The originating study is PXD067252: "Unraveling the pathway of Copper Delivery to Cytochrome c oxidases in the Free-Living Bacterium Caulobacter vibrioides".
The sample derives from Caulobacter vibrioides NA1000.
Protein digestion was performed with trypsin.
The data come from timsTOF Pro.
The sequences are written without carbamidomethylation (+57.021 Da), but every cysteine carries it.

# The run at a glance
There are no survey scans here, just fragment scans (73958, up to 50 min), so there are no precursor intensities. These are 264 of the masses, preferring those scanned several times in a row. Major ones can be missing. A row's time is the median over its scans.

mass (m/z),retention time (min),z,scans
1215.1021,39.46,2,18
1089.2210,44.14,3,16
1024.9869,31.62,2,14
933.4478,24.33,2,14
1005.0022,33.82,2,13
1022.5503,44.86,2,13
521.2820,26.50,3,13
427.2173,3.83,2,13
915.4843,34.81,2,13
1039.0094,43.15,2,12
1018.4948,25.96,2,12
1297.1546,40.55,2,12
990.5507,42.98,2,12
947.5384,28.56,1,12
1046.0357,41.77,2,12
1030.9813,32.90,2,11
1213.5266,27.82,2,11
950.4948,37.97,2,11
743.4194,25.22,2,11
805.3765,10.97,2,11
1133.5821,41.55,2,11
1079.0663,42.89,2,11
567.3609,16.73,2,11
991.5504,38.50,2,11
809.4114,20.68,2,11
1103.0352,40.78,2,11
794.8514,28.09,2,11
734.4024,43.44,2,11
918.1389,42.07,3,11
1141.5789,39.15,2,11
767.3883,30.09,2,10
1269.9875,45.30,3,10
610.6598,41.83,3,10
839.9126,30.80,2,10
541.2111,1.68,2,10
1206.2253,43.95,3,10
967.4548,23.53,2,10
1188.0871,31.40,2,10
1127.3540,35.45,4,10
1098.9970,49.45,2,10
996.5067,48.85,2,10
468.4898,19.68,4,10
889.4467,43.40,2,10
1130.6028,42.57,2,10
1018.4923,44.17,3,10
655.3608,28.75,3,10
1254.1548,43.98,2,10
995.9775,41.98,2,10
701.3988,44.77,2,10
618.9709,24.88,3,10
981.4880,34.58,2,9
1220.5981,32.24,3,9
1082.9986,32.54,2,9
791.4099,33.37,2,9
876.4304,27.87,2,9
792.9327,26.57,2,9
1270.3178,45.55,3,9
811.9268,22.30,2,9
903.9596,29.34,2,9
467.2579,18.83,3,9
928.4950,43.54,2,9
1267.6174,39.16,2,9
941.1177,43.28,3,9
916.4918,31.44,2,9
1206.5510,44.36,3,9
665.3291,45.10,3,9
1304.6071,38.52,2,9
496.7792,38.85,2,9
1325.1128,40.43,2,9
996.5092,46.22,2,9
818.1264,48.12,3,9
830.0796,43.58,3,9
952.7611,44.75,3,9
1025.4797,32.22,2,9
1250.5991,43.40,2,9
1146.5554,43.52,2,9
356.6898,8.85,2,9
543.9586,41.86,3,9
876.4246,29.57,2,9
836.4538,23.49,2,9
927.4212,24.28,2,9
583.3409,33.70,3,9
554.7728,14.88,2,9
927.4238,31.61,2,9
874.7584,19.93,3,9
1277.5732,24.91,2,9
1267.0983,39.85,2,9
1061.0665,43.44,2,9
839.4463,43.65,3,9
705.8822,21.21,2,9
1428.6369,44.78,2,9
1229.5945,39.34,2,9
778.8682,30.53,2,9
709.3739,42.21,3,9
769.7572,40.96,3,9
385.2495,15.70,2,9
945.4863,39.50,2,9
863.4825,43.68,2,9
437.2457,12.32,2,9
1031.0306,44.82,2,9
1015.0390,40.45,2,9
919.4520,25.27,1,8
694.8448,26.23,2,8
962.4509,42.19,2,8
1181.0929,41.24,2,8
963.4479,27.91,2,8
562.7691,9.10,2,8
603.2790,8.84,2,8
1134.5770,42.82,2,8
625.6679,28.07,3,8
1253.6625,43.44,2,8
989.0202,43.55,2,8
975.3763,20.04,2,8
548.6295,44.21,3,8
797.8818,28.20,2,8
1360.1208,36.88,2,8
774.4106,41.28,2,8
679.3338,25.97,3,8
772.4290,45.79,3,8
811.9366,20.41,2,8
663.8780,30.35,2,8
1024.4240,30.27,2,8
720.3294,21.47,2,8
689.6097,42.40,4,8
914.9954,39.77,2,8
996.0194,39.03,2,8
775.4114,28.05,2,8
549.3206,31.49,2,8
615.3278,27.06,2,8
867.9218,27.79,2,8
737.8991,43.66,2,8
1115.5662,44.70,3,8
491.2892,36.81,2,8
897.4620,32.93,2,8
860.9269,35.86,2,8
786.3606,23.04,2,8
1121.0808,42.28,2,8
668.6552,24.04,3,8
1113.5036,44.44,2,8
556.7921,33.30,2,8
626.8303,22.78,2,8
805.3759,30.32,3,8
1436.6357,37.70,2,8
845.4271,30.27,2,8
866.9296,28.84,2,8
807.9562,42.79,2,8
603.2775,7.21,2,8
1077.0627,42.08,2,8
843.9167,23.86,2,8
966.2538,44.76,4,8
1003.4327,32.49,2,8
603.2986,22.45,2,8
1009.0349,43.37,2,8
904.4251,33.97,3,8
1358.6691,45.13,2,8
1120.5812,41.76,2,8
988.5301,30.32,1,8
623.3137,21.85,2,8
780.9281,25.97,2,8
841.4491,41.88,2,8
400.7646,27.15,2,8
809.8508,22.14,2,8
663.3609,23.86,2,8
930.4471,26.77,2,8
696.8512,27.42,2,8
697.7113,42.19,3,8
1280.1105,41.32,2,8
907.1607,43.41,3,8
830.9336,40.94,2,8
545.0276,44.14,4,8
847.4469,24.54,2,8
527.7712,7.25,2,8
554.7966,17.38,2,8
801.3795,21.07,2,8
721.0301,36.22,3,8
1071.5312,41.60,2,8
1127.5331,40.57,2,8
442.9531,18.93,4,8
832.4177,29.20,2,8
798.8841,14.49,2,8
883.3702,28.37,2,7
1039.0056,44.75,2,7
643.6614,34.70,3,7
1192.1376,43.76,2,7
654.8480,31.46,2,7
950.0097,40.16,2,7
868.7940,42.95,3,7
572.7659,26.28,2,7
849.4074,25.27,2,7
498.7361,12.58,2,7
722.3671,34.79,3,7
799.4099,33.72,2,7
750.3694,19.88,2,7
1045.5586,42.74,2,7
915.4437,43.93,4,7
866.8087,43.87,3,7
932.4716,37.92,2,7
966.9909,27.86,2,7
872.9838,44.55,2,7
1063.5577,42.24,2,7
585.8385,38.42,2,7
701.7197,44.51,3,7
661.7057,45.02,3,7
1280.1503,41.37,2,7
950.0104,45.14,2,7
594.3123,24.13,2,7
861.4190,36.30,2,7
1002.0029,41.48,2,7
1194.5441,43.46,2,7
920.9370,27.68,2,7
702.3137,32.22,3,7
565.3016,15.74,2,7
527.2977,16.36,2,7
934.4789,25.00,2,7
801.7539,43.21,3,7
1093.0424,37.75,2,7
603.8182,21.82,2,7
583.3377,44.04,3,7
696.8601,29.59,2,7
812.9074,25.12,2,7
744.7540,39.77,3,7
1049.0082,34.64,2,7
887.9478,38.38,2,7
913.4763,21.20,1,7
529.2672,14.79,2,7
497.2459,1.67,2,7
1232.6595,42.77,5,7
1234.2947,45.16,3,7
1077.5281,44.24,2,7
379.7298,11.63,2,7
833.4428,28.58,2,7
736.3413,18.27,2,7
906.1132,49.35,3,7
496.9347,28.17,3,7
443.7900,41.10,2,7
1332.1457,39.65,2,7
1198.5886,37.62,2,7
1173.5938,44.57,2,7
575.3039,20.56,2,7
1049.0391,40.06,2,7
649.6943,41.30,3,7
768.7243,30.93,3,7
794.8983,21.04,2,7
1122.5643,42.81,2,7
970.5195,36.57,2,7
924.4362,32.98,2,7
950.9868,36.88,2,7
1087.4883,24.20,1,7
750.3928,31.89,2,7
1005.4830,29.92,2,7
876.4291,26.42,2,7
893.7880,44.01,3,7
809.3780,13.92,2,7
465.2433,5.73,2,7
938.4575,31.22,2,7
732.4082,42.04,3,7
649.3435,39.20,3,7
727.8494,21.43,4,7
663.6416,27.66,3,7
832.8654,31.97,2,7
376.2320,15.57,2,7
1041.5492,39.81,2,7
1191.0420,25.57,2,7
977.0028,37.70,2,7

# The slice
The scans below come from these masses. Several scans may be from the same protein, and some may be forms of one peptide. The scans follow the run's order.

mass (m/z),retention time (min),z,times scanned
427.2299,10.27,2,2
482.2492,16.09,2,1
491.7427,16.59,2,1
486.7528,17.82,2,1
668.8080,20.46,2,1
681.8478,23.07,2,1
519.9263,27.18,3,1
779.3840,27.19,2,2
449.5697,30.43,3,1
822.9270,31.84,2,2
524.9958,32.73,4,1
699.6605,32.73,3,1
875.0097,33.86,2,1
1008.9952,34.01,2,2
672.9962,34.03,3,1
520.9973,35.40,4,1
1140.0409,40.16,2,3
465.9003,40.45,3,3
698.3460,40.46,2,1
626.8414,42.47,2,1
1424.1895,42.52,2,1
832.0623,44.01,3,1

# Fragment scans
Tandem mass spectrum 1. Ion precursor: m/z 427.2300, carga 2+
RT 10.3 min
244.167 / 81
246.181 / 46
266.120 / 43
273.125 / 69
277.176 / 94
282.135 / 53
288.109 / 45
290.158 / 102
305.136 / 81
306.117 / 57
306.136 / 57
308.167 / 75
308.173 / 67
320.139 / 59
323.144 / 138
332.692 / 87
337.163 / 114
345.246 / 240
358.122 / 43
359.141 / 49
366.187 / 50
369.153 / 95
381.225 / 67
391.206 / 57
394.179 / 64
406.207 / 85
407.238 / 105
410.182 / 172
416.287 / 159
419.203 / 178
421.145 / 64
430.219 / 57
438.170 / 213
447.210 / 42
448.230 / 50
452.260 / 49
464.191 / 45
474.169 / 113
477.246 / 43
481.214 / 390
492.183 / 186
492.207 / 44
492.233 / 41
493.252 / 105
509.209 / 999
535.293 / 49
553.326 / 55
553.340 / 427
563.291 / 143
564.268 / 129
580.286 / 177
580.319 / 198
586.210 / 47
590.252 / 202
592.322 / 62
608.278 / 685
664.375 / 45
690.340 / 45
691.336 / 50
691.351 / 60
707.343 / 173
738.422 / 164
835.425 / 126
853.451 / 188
Annotation:
m/z 246.181: y2
m/z 277.176: y5²⁺
m/z 308.173: int. HAV
m/z 323.144: int. GQH
m/z 332.692: y6-NH3²⁺
m/z 337.163: int. QHA
m/z 345.246: y3
m/z 394.179: int. GQHA
m/z 407.238: int. HAVV
m/z 416.287: y4
m/z 421.145: b4-NH3
m/z 438.170: b4
m/z 481.214: a5
m/z 492.183: b5-NH3
m/z 509.209: b5
m/z 553.340: y5
m/z 608.278: b6
m/z 664.375: y6-NH3
m/z 707.343: b7
m/z 738.422: y7
m/z 853.451: parent
First choice: DGQHAVVK, firm
Protein: TonB-dependent receptor (CCNA_03249, A0A0H3CBW4)

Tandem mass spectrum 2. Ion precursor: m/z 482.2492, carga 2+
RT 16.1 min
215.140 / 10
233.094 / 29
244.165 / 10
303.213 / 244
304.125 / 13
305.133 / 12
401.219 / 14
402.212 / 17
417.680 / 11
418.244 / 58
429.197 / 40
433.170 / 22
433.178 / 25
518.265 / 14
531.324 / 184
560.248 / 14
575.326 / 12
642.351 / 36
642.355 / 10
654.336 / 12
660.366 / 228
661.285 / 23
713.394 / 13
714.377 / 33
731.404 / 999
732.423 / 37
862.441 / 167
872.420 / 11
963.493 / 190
Annotation:
m/z 233.094: b2
m/z 303.213: y2
m/z 418.244: y3
m/z 429.197: int. AELD
m/z 433.178: b4
m/z 531.324: y4
m/z 642.355: y5-H2O
m/z 660.366: y5
m/z 661.285: b6
m/z 713.394: y6-H2O
m/z 714.377: y6-NH3
m/z 731.404: y6
m/z 862.441: y7
m/z 963.493: parent
First choice: TMAELDKR, firm
Protein: HTH tetR-type domain-containing protein (CCNA_00529, A0A0H3C4W5)

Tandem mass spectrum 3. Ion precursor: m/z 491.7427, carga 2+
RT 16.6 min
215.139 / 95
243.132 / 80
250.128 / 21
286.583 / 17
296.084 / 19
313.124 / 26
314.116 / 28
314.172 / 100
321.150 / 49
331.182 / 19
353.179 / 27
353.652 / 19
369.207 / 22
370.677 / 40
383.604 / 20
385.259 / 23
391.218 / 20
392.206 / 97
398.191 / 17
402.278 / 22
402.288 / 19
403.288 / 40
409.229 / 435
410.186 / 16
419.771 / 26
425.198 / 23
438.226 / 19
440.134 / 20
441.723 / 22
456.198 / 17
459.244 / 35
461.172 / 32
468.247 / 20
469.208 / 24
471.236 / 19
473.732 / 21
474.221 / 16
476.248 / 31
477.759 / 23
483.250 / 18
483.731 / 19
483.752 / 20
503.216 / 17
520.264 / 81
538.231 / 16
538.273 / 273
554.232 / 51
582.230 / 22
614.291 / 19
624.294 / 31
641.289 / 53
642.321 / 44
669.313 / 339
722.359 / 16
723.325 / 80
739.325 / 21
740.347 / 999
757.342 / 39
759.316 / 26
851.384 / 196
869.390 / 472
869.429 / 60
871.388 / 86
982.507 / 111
Annotation:
m/z 215.139: a2
m/z 243.132: b2
m/z 314.172: b3
m/z 370.677: y6²⁺
m/z 391.218: y3-H2O
m/z 392.206: y3-NH3
m/z 409.229: y3
m/z 520.264: y4-H2O
m/z 538.273: y4
m/z 669.313: y5
m/z 723.325: y6-NH3
m/z 740.347: y6
m/z 851.384: y7-H2O
m/z 869.390: y7
First choice: IEAMEPHR, firm
Protein: HTH tetR-type domain-containing protein (CCNA_00529, A0A0H3C4W5)

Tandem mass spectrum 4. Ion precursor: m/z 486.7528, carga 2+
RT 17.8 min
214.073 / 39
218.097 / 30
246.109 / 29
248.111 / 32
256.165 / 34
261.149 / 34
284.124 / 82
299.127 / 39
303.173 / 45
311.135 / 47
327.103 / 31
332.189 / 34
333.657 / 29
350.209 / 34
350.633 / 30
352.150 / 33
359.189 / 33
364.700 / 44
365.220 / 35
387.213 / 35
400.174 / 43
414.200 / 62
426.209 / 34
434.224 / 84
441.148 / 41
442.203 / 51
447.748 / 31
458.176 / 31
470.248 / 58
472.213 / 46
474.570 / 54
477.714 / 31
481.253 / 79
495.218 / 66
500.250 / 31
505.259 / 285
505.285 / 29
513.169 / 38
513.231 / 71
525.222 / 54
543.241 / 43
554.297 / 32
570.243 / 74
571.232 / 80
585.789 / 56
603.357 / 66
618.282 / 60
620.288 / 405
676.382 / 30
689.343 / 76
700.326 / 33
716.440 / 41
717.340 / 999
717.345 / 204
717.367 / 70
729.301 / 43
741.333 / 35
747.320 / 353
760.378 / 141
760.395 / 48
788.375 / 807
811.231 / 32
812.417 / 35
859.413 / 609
Annotation:
m/z 256.165: b3
m/z 284.124: int. APD
m/z 434.224: y4
m/z 505.259: y5
m/z 571.232: int. PDASAE
m/z 620.288: y6
m/z 717.340: y7
m/z 788.375: y8
m/z 859.413: y9
First choice: LAAPDASAEK, firm
Protein: Transport protein (CCNA_00494, A0A0H3C5Z9)

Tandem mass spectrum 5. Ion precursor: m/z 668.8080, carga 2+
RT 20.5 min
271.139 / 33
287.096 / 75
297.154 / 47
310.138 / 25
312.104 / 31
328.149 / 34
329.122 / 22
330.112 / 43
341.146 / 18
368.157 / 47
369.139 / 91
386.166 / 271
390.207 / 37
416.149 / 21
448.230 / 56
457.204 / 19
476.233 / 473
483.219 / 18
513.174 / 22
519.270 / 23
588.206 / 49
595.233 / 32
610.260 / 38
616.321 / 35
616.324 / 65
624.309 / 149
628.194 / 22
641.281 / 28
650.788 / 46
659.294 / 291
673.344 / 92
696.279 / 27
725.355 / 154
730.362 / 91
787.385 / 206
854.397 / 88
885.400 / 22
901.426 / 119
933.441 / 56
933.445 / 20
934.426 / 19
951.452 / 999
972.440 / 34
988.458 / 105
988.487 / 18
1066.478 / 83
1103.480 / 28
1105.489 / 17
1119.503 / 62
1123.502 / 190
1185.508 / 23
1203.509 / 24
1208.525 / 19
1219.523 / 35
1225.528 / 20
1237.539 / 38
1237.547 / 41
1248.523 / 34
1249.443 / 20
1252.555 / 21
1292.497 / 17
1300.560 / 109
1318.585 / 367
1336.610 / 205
Annotation:
m/z 271.139: b3
m/z 287.096: int. NGD
m/z 310.138: int. PET-H2O
m/z 328.149: int. PET
m/z 368.157: b4-H2O
m/z 369.139: b4-NH3
m/z 386.166: b4
m/z 390.207: y3
m/z 476.233: y8²⁺
m/z 483.219: b5
m/z 595.233: b6-NH3
m/z 624.309: y5
m/z 696.279: b7-NH3
m/z 725.355: y6
m/z 854.397: y7
m/z 933.441: y8-H2O
m/z 934.426: y8-NH3
m/z 951.452: y8
m/z 1066.478: y9
m/z 1105.489: y10-H2O
m/z 1123.502: y10
m/z 1219.523: y11-H2O
m/z 1237.547: y11
m/z 1336.610: parent
First choice: VNGDPETFSSQR, firm
Protein: Cytochrome P450 CypX (CCNA_00995, A0A0H3C733)
Likely also present: QSMSNGGGPACLR (2+), giving y3 448.230, y4 519.270, y5 616.324, y6 673.344, y7 730.362, y8 787.385, y9 901.426, y10 988.458, y11 1119.503

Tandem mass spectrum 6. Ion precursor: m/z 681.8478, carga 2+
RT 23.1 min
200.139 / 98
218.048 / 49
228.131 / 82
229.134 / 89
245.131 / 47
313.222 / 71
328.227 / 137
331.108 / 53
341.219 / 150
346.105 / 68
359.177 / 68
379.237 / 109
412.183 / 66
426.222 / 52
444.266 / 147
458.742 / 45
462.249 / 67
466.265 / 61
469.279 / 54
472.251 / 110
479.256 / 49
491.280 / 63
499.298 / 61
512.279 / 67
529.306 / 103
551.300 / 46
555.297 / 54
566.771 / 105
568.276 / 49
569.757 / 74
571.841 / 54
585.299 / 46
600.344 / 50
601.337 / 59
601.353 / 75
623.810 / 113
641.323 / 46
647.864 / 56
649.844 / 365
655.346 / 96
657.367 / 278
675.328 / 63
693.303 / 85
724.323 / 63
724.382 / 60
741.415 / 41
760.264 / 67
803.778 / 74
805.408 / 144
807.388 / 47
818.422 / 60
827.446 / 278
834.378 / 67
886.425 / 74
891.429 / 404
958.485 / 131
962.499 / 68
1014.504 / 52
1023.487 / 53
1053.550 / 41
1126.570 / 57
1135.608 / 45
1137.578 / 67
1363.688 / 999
Annotation:
m/z 200.139: a3
m/z 228.131: b3
m/z 313.222: a4
m/z 341.219: b4
m/z 472.251: b5
m/z 512.279: y4-NH3
m/z 529.306: y4
m/z 568.276: y10²⁺
m/z 600.344: y5
m/z 649.844: parent-CH4SO²⁺
m/z 657.367: y6
m/z 834.378: b9
m/z 891.429: y8
First choice: GGILMSM(+15.99)GAPEKR, firm
Protein: Cytochrome P450 CypX (CCNA_00995, A0A0H3C733)

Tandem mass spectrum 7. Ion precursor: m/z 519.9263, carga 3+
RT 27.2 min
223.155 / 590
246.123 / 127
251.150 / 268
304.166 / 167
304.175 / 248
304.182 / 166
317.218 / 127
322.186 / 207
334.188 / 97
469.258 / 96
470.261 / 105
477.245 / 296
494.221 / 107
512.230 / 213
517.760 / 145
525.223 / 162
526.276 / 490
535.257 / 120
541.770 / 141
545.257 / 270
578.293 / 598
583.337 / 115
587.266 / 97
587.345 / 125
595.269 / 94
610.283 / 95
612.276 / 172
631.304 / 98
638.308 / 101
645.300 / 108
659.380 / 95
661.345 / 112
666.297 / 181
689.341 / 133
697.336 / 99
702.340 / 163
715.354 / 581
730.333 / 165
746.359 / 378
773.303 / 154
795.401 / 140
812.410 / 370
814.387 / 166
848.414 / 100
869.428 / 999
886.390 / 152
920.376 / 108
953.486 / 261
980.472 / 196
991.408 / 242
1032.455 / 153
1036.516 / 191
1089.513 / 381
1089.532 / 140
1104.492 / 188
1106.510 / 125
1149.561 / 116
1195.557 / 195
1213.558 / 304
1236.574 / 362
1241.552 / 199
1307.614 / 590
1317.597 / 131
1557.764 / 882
Annotation:
m/z 223.155: a2
m/z 251.150: b2
m/z 304.175: b3-H2O
m/z 317.218: y3
m/z 322.186: b3
m/z 469.258: b4
m/z 477.245: y4
m/z 512.230: int. HTCI
m/z 526.276: b5
m/z 545.257: y10²⁺
m/z 578.293: y5
m/z 610.283: y11-NH3²⁺
m/z 612.276: b11-H2O²⁺
m/z 645.300: y12-H2O²⁺
m/z 661.345: a6
m/z 666.297: int. PHTCIG
m/z 689.341: b6
m/z 697.336: y6-H2O
m/z 702.340: y13-NH3²⁺
m/z 715.354: y6
m/z 746.359: b7
m/z 812.410: y7
m/z 869.428: y8
m/z 980.472: b9
m/z 1089.513: y10
m/z 1213.558: a11
m/z 1236.574: y11
m/z 1241.552: b11
m/z 1307.614: y12
m/z 1557.764: parent
First choice: HIAFGYGPHTCIGK, firm
Protein: Cytochrome P450 CypX (CCNA_00995, A0A0H3C733)

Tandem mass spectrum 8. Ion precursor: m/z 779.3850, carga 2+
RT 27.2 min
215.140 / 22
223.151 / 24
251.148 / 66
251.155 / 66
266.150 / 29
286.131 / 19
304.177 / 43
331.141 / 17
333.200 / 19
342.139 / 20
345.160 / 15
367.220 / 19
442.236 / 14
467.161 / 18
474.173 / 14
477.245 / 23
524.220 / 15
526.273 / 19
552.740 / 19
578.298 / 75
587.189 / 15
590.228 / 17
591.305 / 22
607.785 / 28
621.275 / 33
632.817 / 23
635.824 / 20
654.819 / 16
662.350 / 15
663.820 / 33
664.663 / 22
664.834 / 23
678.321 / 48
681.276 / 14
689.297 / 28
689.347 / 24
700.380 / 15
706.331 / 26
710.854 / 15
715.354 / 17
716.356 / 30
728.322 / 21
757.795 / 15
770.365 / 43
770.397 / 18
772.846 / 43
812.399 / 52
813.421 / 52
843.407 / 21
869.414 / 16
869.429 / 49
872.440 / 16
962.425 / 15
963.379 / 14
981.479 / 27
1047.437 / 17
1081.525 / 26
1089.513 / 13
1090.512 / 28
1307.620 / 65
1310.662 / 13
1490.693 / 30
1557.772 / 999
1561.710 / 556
Same neutral mass as scan 7, at another charge and at about the same time. Shared peaks include scan 7's b6, y4, y5, y6, y7, y8, y10 and y12.
Annotation:
m/z 251.148: b2
m/z 304.177: b3-H2O
m/z 477.245: y4
m/z 526.273: b5
m/z 578.298: y5
m/z 621.275: b11²⁺
m/z 689.347: b6
m/z 706.331: b13²⁺
m/z 710.854: y13²⁺
m/z 715.354: y6
m/z 770.365: parent-H2O²⁺
m/z 812.399: y7
m/z 843.407: b8
m/z 869.429: y8
m/z 1081.525: b10
m/z 1089.513: y10
m/z 1307.620: y12
First choice: HIAFGYGPHTCIGK, firm
Protein: Cytochrome P450 CypX (CCNA_00995, A0A0H3C733)

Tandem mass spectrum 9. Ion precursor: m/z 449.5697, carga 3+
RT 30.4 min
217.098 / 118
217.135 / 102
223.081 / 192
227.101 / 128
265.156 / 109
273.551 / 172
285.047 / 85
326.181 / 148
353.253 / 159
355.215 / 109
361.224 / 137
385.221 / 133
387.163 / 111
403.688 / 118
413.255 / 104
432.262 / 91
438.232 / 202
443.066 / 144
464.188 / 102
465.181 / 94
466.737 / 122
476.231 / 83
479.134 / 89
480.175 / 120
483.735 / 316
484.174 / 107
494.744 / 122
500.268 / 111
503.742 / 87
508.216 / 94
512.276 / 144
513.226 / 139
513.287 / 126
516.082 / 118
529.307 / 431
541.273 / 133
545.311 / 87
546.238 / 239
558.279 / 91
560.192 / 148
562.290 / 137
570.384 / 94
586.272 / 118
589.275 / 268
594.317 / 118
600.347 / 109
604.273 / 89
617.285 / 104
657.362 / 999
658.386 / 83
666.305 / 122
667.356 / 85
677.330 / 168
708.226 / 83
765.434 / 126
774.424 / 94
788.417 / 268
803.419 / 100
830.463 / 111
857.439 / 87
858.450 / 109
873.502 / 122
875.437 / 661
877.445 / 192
Relative to scan 6, the neutral mass is about 15.99 Da lighter. Recurring here: scan 6's y4, y5 and y6. Shifted by that mass: scan 6's y8 to 875.437.
Annotation:
m/z 265.156: y4²⁺
m/z 432.262: y3
m/z 438.232: y8²⁺
m/z 494.744: y9-H2O²⁺
m/z 503.742: y9²⁺
m/z 512.276: y4-NH3
m/z 529.307: y4
m/z 541.273: b6-H2O
m/z 600.347: y5
m/z 657.362: y6
m/z 788.417: y7
m/z 857.439: y8-H2O
m/z 875.437: y8
First choice: GGILMSMGAPEKR, firm
Protein: Cytochrome P450 CypX (CCNA_00995, A0A0H3C733)

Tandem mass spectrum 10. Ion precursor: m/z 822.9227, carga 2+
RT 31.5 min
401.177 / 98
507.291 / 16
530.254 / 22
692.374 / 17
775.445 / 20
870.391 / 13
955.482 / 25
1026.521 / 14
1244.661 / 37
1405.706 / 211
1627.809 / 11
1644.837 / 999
Annotation:
m/z 401.177: b3
m/z 775.445: y7
m/z 870.391: b7
m/z 1244.661: y11
m/z 1644.837: parent
First choice: REDPKEDLMTAIAR, tentative
Protein: Cytochrome P450 CypX (CCNA_00995, A0A0H3C733), if the peptide is right

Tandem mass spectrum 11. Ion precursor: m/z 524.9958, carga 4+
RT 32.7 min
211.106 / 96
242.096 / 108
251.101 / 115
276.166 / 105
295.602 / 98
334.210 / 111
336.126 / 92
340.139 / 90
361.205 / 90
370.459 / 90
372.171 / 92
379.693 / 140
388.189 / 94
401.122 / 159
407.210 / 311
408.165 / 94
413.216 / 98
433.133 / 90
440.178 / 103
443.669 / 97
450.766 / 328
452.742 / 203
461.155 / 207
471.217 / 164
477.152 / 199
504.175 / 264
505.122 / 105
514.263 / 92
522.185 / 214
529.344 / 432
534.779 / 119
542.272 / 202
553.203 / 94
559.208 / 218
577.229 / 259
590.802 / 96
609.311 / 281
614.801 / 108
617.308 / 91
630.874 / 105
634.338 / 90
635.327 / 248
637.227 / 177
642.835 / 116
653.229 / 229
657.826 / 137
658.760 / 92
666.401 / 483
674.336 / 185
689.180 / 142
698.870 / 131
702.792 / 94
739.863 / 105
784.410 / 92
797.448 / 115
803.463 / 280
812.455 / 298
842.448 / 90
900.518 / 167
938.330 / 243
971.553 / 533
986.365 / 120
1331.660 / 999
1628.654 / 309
Annotation:
m/z 450.766: y7²⁺
m/z 504.175: b5-H2O
m/z 522.185: b5
m/z 529.344: y4
m/z 534.779: y9-H2O²⁺
m/z 609.311: y10²⁺
m/z 653.229: b6
m/z 657.826: y11-NH3²⁺
m/z 666.401: y5
m/z 803.463: y6
m/z 900.518: y7
m/z 971.553: y8
m/z 1331.660: y11
First choice: ASM(+15.99)DTMINMDAPHHLQLR, good
Protein: Cytochrome P450 CypX (CCNA_00995, A0A0H3C733)

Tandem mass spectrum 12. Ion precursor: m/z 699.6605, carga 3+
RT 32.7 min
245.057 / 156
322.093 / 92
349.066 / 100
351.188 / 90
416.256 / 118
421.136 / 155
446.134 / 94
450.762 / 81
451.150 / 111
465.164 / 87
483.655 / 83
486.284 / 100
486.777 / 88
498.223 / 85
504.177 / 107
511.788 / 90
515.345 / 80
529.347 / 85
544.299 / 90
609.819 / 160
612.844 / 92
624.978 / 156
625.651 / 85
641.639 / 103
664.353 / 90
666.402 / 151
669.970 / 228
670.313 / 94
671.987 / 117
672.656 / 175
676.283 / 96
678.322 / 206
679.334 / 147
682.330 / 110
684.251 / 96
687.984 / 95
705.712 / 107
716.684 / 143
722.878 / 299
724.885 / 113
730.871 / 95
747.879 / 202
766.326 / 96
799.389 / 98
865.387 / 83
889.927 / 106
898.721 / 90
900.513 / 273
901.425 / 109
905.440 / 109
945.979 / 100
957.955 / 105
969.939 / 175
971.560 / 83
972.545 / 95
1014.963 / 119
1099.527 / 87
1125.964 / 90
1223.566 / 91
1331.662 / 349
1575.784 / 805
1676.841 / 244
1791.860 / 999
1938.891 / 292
The same neutral mass as scan 11, at another charge and at about the same time. Shared peaks include that scan's y4, y5, y7, y7²⁺, y8 and y11.
Annotation:
m/z 416.256: y3
m/z 421.136: b4
m/z 450.762: y7²⁺
m/z 451.150: int. SM(+15.99)DT
m/z 486.284: y8²⁺
m/z 504.177: b5-H2O
m/z 529.347: y4
m/z 666.402: y5
m/z 722.878: y12²⁺
m/z 766.326: b7
m/z 900.513: y7
m/z 969.939: y16²⁺
m/z 971.560: y8
m/z 1331.662: y11
m/z 1575.784: y13
m/z 1676.841: y14
m/z 1791.860: y15
m/z 1938.891: y16
First choice: ASM(+15.99)DTMINMDAPHHLQLR, firm
Protein: Cytochrome P450 CypX (CCNA_00995, A0A0H3C733)

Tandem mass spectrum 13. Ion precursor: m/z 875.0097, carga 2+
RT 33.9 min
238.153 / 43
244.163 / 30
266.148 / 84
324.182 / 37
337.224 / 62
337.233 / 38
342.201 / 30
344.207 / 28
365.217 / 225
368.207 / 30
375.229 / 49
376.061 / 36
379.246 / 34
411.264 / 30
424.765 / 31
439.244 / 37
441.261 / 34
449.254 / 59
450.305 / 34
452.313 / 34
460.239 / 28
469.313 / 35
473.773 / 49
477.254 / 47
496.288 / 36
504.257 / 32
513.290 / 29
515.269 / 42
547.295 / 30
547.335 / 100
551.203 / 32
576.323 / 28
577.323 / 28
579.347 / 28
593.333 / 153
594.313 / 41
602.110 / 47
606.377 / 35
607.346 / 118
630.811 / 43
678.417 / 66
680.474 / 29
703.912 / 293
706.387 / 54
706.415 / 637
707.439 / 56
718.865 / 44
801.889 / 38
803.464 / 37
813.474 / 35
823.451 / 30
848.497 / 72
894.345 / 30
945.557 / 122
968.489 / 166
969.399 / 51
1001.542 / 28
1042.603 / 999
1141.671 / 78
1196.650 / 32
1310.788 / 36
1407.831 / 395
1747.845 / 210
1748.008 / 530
Annotation: no assignments
First choice: no reliable match
Part of the spectrum fits: IDLPPAVPPPPNAPKPK (2+), giving b3 342.201, y4 469.313, b6 607.346, b7 706.415, b8 803.464, y8 848.497, y9 945.557, y10 1042.603, y11 1141.671

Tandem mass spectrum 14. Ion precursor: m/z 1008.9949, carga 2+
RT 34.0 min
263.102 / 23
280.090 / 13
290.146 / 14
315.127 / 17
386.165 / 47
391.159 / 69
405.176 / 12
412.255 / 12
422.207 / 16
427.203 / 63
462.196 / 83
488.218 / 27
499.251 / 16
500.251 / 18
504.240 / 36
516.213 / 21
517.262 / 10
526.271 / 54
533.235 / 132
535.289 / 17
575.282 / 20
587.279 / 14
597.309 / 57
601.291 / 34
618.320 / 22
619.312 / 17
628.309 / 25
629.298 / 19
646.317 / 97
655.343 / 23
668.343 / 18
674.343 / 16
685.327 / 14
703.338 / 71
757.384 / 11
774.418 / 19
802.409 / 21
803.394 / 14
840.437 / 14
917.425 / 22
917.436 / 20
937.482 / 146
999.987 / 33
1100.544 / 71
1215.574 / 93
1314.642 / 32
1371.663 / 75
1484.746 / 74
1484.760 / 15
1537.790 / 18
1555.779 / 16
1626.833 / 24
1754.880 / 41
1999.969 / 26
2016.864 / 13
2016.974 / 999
Annotation:
m/z 263.102: b2
m/z 290.146: y2
m/z 315.127: int. DQA
m/z 386.165: int. DQAA
m/z 391.159: b3
m/z 427.203: y3
m/z 462.196: b4
m/z 516.213: b5-NH3
m/z 526.271: y4
m/z 533.235: b5
m/z 597.309: y5
m/z 618.320: a6
m/z 628.309: b6-H2O
m/z 629.298: b6-NH3
m/z 646.317: b6
m/z 668.343: y6
m/z 685.327: b7-H2O
m/z 703.338: b7
m/z 774.418: a8
m/z 802.409: b8
m/z 840.437: y8
m/z 917.436: b9
m/z 937.482: y9
m/z 999.987: parent-H2O²⁺
m/z 1100.544: y10
m/z 1215.574: y11
m/z 1314.642: y12
m/z 1371.663: y13
m/z 1484.746: y14
m/z 1555.779: y15
m/z 1626.833: y16
m/z 1754.880: y17
m/z 2016.974: parent
First choice: FDQAALGVDYPATAAVHDR, firm
Protein: HTH tetR-type domain-containing protein (CCNA_00529, A0A0H3C4W5)

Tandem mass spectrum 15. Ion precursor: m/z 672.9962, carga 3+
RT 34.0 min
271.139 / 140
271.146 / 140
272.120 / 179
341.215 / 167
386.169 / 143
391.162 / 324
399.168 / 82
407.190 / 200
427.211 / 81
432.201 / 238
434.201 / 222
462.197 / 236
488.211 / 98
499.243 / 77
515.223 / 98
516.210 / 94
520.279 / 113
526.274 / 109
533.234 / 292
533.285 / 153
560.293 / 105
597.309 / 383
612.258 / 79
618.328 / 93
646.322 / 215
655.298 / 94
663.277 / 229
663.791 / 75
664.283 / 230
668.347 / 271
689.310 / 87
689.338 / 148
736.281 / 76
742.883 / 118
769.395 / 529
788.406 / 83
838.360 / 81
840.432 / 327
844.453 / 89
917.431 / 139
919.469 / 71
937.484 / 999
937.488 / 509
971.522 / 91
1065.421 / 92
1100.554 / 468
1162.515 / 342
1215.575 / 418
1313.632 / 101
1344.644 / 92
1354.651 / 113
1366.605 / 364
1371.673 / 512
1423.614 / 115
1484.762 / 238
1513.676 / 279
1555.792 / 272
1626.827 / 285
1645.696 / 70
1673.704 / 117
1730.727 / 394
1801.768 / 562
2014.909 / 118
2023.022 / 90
The same neutral mass as scan 14, in a different charge state and at about the same time. Recurring here: scan 14's y8, y9, y10, y11, y13, y14, y15 and y16.
Annotation:
m/z 271.139: int. QAA
m/z 386.169: int. DQAA
m/z 391.162: b3
m/z 427.211: y3
m/z 434.201: a4
m/z 462.197: b4
m/z 515.223: b5-H2O
m/z 516.210: b5-NH3
m/z 526.274: y4
m/z 533.234: b5
m/z 597.309: y5
m/z 618.328: a6
m/z 646.322: b6
m/z 668.347: y6
m/z 742.883: y14²⁺
m/z 769.395: y7
m/z 840.432: y8
m/z 917.431: b9
m/z 919.469: y9-H2O
m/z 937.484: y9
m/z 1100.554: y10
m/z 1215.575: y11
m/z 1354.651: y13-NH3
m/z 1371.673: y13
m/z 1484.762: y14
m/z 1555.792: y15
m/z 1626.827: y16
First choice: FDQAALGVDYPATAAVHDR, firm
Protein: HTH tetR-type domain-containing protein (CCNA_00529, A0A0H3C4W5)

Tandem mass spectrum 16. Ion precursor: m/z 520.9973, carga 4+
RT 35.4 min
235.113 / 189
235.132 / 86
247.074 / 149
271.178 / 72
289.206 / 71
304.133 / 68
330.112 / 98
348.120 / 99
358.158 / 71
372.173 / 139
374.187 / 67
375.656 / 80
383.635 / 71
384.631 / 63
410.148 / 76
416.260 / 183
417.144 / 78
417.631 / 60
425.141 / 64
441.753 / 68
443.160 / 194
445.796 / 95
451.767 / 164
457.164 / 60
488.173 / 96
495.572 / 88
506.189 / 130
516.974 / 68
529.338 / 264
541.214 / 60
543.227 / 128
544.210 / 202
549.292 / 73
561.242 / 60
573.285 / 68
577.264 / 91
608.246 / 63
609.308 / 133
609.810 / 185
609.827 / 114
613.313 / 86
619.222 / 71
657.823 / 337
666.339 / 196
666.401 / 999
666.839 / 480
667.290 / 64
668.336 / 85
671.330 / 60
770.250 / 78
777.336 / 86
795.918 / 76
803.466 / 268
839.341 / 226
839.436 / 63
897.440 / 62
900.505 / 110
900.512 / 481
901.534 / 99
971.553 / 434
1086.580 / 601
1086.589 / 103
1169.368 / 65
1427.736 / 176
Relative to scan 11, the neutral mass is about 15.99 Da lighter. Shared peaks include scan 11's y4, y5, y6, y7, y8 and y10²⁺. Shifted by that mass: scan 11's b5 to 506.189.
Annotation:
m/z 247.074: int. MD
m/z 271.178: y2-NH3
m/z 330.112: int. MDT-H2O
m/z 348.120: int. MDT
m/z 416.260: y3
m/z 488.173: b5-H2O
m/z 506.189: b5
m/z 529.338: y4
m/z 609.308: y10²⁺
m/z 609.810: y10²⁺+i
m/z 619.222: b6-H2O
m/z 657.823: y11-NH3²⁺
m/z 666.339: y11²⁺
m/z 666.401: y5
m/z 803.466: y6
m/z 900.512: y7
m/z 971.553: y8
m/z 1086.580: y9
m/z 1427.736: y12-NH3
First choice: ASMDTMINMDAPHHLQLR, firm
Protein: Cytochrome P450 CypX (CCNA_00995, A0A0H3C733)

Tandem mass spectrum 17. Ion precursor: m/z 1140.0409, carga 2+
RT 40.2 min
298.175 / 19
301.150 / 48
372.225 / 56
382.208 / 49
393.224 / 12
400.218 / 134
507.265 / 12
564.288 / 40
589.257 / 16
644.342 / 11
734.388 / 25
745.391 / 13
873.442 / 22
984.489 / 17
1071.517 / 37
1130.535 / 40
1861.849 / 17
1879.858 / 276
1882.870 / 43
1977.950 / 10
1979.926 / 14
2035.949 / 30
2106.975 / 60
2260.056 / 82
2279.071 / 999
Annotation:
m/z 301.150: b4
m/z 372.225: a5
m/z 382.208: b5-H2O
m/z 393.224: y3
m/z 400.218: b5
m/z 507.265: y4
m/z 564.288: y5
m/z 589.257: int. PFTQD
m/z 644.342: b7
m/z 734.388: y7
m/z 745.391: b8
m/z 873.442: b9
m/z 984.489: y9
m/z 1071.517: y10
m/z 1861.849: y17-H2O
m/z 1879.858: y17
m/z 2035.949: y19
m/z 2106.975: y20
m/z 2279.071: parent
First choice: TAAGVPFTQDGYSSYGLGNAFR, firm
Protein: TonB-dependent receptor (CCNA_03249, A0A0H3CBW4)

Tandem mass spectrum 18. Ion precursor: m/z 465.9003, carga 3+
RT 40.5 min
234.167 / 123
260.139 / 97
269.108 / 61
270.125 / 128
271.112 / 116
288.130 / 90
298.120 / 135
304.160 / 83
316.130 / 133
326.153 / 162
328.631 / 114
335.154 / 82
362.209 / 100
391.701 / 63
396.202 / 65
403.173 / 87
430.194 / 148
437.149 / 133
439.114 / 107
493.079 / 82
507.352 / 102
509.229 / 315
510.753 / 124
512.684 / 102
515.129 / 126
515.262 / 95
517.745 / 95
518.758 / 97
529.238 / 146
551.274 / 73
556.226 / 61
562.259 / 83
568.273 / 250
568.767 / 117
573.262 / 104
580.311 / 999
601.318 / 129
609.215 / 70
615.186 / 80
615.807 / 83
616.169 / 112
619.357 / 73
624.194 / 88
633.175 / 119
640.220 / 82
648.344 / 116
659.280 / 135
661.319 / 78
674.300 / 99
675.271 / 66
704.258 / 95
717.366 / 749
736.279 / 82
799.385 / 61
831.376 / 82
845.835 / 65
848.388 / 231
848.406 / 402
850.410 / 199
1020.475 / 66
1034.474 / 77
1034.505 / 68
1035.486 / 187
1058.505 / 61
Annotation:
m/z 304.160: y2
m/z 362.209: b3
m/z 509.229: y7-NH3²⁺
m/z 517.745: y7²⁺
m/z 568.273: y8²⁺
m/z 580.311: y4
m/z 615.807: y9-H2O²⁺
m/z 661.319: b5-H2O
m/z 717.366: y5
m/z 831.376: y6-NH3
m/z 848.406: y6
m/z 1034.474: y7
First choice: FLTWMHYLER, firm
Protein: Cytochrome P450 CypX (CCNA_00995, A0A0H3C733)

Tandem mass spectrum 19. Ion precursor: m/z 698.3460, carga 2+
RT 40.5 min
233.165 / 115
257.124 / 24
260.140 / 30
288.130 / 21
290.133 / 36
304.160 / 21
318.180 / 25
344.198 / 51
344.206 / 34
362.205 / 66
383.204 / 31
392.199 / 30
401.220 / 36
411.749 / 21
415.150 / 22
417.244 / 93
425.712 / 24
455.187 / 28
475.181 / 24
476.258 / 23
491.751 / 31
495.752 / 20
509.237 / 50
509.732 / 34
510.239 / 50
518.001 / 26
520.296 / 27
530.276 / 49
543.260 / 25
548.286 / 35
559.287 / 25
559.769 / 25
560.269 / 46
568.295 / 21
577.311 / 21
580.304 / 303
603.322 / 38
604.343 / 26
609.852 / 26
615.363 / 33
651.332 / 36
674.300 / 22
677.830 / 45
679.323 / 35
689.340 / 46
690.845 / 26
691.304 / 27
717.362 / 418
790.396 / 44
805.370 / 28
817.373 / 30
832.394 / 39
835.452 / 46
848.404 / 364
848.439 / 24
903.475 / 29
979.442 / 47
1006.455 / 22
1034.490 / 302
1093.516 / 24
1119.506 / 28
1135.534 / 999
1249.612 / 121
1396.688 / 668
The same neutral mass as scan 18, at another charge and at about the same time. The peaks in common include scan 18's b3, y2, y4, y5, y6 and y7.
Annotation:
m/z 233.165: a2
m/z 304.160: y2
m/z 344.198: b3-H2O
m/z 362.205: b3
m/z 417.244: y3
m/z 455.187: int. WMH
m/z 509.237: y7-NH3²⁺
m/z 530.276: b4-H2O
m/z 548.286: b4
m/z 580.304: y4
m/z 651.332: a5
m/z 679.323: b5
m/z 689.340: parent-H2O²⁺
m/z 717.362: y5
m/z 848.404: y6
m/z 979.442: b7
m/z 1034.490: y7
m/z 1135.534: y8
First choice: FLTWMHYLER, firm
Protein: Cytochrome P450 CypX (CCNA_00995, A0A0H3C733)

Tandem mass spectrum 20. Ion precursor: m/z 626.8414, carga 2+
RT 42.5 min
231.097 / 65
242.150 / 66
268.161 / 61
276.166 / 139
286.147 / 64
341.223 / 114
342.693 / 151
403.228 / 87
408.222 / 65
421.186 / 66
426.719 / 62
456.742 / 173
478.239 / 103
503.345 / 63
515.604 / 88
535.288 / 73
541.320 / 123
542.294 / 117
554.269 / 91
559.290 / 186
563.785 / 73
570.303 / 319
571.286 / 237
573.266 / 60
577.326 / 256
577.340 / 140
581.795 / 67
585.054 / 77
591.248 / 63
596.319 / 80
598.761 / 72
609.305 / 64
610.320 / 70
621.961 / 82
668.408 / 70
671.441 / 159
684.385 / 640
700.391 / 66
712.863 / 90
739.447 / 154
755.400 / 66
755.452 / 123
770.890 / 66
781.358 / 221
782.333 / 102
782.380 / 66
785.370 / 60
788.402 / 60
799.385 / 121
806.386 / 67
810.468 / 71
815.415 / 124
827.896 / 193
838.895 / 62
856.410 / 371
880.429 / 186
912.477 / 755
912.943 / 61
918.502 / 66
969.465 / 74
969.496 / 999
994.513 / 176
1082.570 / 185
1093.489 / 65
Annotation: no assignments
First choice: unidentified

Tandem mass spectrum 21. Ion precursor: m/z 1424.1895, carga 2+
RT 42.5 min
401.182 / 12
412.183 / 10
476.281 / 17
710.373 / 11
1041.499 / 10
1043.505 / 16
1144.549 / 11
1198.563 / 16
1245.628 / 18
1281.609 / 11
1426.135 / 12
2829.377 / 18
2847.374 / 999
Annotation:
m/z 401.182: b3
m/z 710.373: y6
m/z 1043.505: b10
m/z 1144.549: b11
m/z 1198.563: y11
m/z 1245.628: b12
m/z 1281.609: y25²⁺
m/z 2847.374: parent
First choice: VWDINGGSLTTTAGLYSASQDYATDLK, good
Protein: TonB-dependent receptor (CCNA_03249, A0A0H3CBW4)

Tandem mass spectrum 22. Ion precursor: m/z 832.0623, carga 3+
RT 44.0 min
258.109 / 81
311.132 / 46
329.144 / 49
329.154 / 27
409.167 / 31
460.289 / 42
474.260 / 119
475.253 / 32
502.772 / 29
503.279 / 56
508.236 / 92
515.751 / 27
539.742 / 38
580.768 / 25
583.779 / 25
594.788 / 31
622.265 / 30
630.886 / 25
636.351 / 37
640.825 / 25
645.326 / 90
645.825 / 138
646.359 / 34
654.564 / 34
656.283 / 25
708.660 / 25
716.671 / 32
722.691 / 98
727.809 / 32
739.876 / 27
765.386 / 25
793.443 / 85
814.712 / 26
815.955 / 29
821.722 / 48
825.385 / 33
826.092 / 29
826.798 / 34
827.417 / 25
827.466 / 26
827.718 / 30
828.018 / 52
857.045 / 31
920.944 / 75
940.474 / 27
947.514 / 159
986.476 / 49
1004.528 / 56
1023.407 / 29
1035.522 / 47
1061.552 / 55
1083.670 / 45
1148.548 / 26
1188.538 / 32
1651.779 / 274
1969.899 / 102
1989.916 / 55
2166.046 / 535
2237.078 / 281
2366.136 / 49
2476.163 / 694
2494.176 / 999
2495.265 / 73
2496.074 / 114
Annotation:
m/z 258.109: b2
m/z 311.132: b3-H2O
m/z 329.144: b3
m/z 409.167: b4-NH3
m/z 460.289: y4
m/z 474.260: y8²⁺
m/z 502.772: y9²⁺
m/z 508.236: b5-NH3
m/z 645.326: y12²⁺
m/z 645.825: y12²⁺+i
m/z 646.359: y5
m/z 722.691: y19³⁺
m/z 793.443: y6
m/z 947.514: y8
m/z 1004.528: y9
m/z 1061.552: y10
m/z 1969.899: y17
m/z 2166.046: y19
m/z 2237.078: y20
m/z 2366.136: y21
m/z 2494.176: parent
First choice: QEAPVMWHPEPMGGPGFWALTR, firm
Protein: Cytochrome P450 CypX (CCNA_00995, A0A0H3C733)

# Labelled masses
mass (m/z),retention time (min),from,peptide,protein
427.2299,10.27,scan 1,DGQHAVVK,TonB-dependent receptor (A0A0H3CBW4)
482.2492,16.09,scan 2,TMAELDKR,HTH tetR-type domain-containing protein (A0A0H3C4W5)
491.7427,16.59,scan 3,IEAMEPHR,HTH tetR-type domain-containing protein (A0A0H3C4W5)
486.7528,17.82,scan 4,LAAPDASAEK,Transport protein (A0A0H3C5Z9)
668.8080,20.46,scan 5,VNGDPETFSSQR,Cytochrome P450 CypX (A0A0H3C733)
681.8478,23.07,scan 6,GGILMSM(+15.99)GAPEKR,Cytochrome P450 CypX (A0A0H3C733)
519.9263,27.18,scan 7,HIAFGYGPHTCIGK,Cytochrome P450 CypX (A0A0H3C733)
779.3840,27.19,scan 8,HIAFGYGPHTCIGK,Cytochrome P450 CypX (A0A0H3C733)
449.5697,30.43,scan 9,GGILMSMGAPEKR,Cytochrome P450 CypX (A0A0H3C733)
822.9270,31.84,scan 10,REDPKEDLMTAIAR (uncertain),"Cytochrome P450 CypX (A0A0H3C733), if the peptide is right"
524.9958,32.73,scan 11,ASM(+15.99)DTMINMDAPHHLQLR,Cytochrome P450 CypX (A0A0H3C733)
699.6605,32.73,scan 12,ASM(+15.99)DTMINMDAPHHLQLR,Cytochrome P450 CypX (A0A0H3C733)
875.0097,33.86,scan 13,no label,-
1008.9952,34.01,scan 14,FDQAALGVDYPATAAVHDR,HTH tetR-type domain-containing protein (A0A0H3C4W5)
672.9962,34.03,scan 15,FDQAALGVDYPATAAVHDR,HTH tetR-type domain-containing protein (A0A0H3C4W5)
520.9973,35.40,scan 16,ASMDTMINMDAPHHLQLR,Cytochrome P450 CypX (A0A0H3C733)
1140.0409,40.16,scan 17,TAAGVPFTQDGYSSYGLGNAFR,TonB-dependent receptor (A0A0H3CBW4)
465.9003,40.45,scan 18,FLTWMHYLER,Cytochrome P450 CypX (A0A0H3C733)
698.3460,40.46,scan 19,FLTWMHYLER,Cytochrome P450 CypX (A0A0H3C733)
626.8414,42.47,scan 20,no label,-
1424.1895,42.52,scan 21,VWDINGGSLTTTAGLYSASQDYATDLK,TonB-dependent receptor (A0A0H3CBW4)
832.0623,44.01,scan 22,QEAPVMWHPEPMGGPGFWALTR,Cytochrome P450 CypX (A0A0H3C733)

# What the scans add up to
- Scans 1, 17 and 21: 3 peptides of TonB-dependent receptor (CCNA_03249, A0A0H3CBW4). These scans cover residues 323-330, 432-458 and 479-500 of its 840 residues.
- Scans 2, 3, 14 and 15: 3 peptides of HTH tetR-type domain-containing protein (CCNA_00529, A0A0H3C4W5). These scans cover residues 59-77, 86-93 and 156-163 of its 178 residues.
- Scans 5, 6, 7, 8, 9, 11, 12, 16, 18, 19 and 22: 6 peptides of Cytochrome P450 CypX (CCNA_00995, A0A0H3C733). These scans cover residues 49-70, 77-101, 108-125, 194-203 and 385-398 of its 444 residues. Scan 10 may belong here too.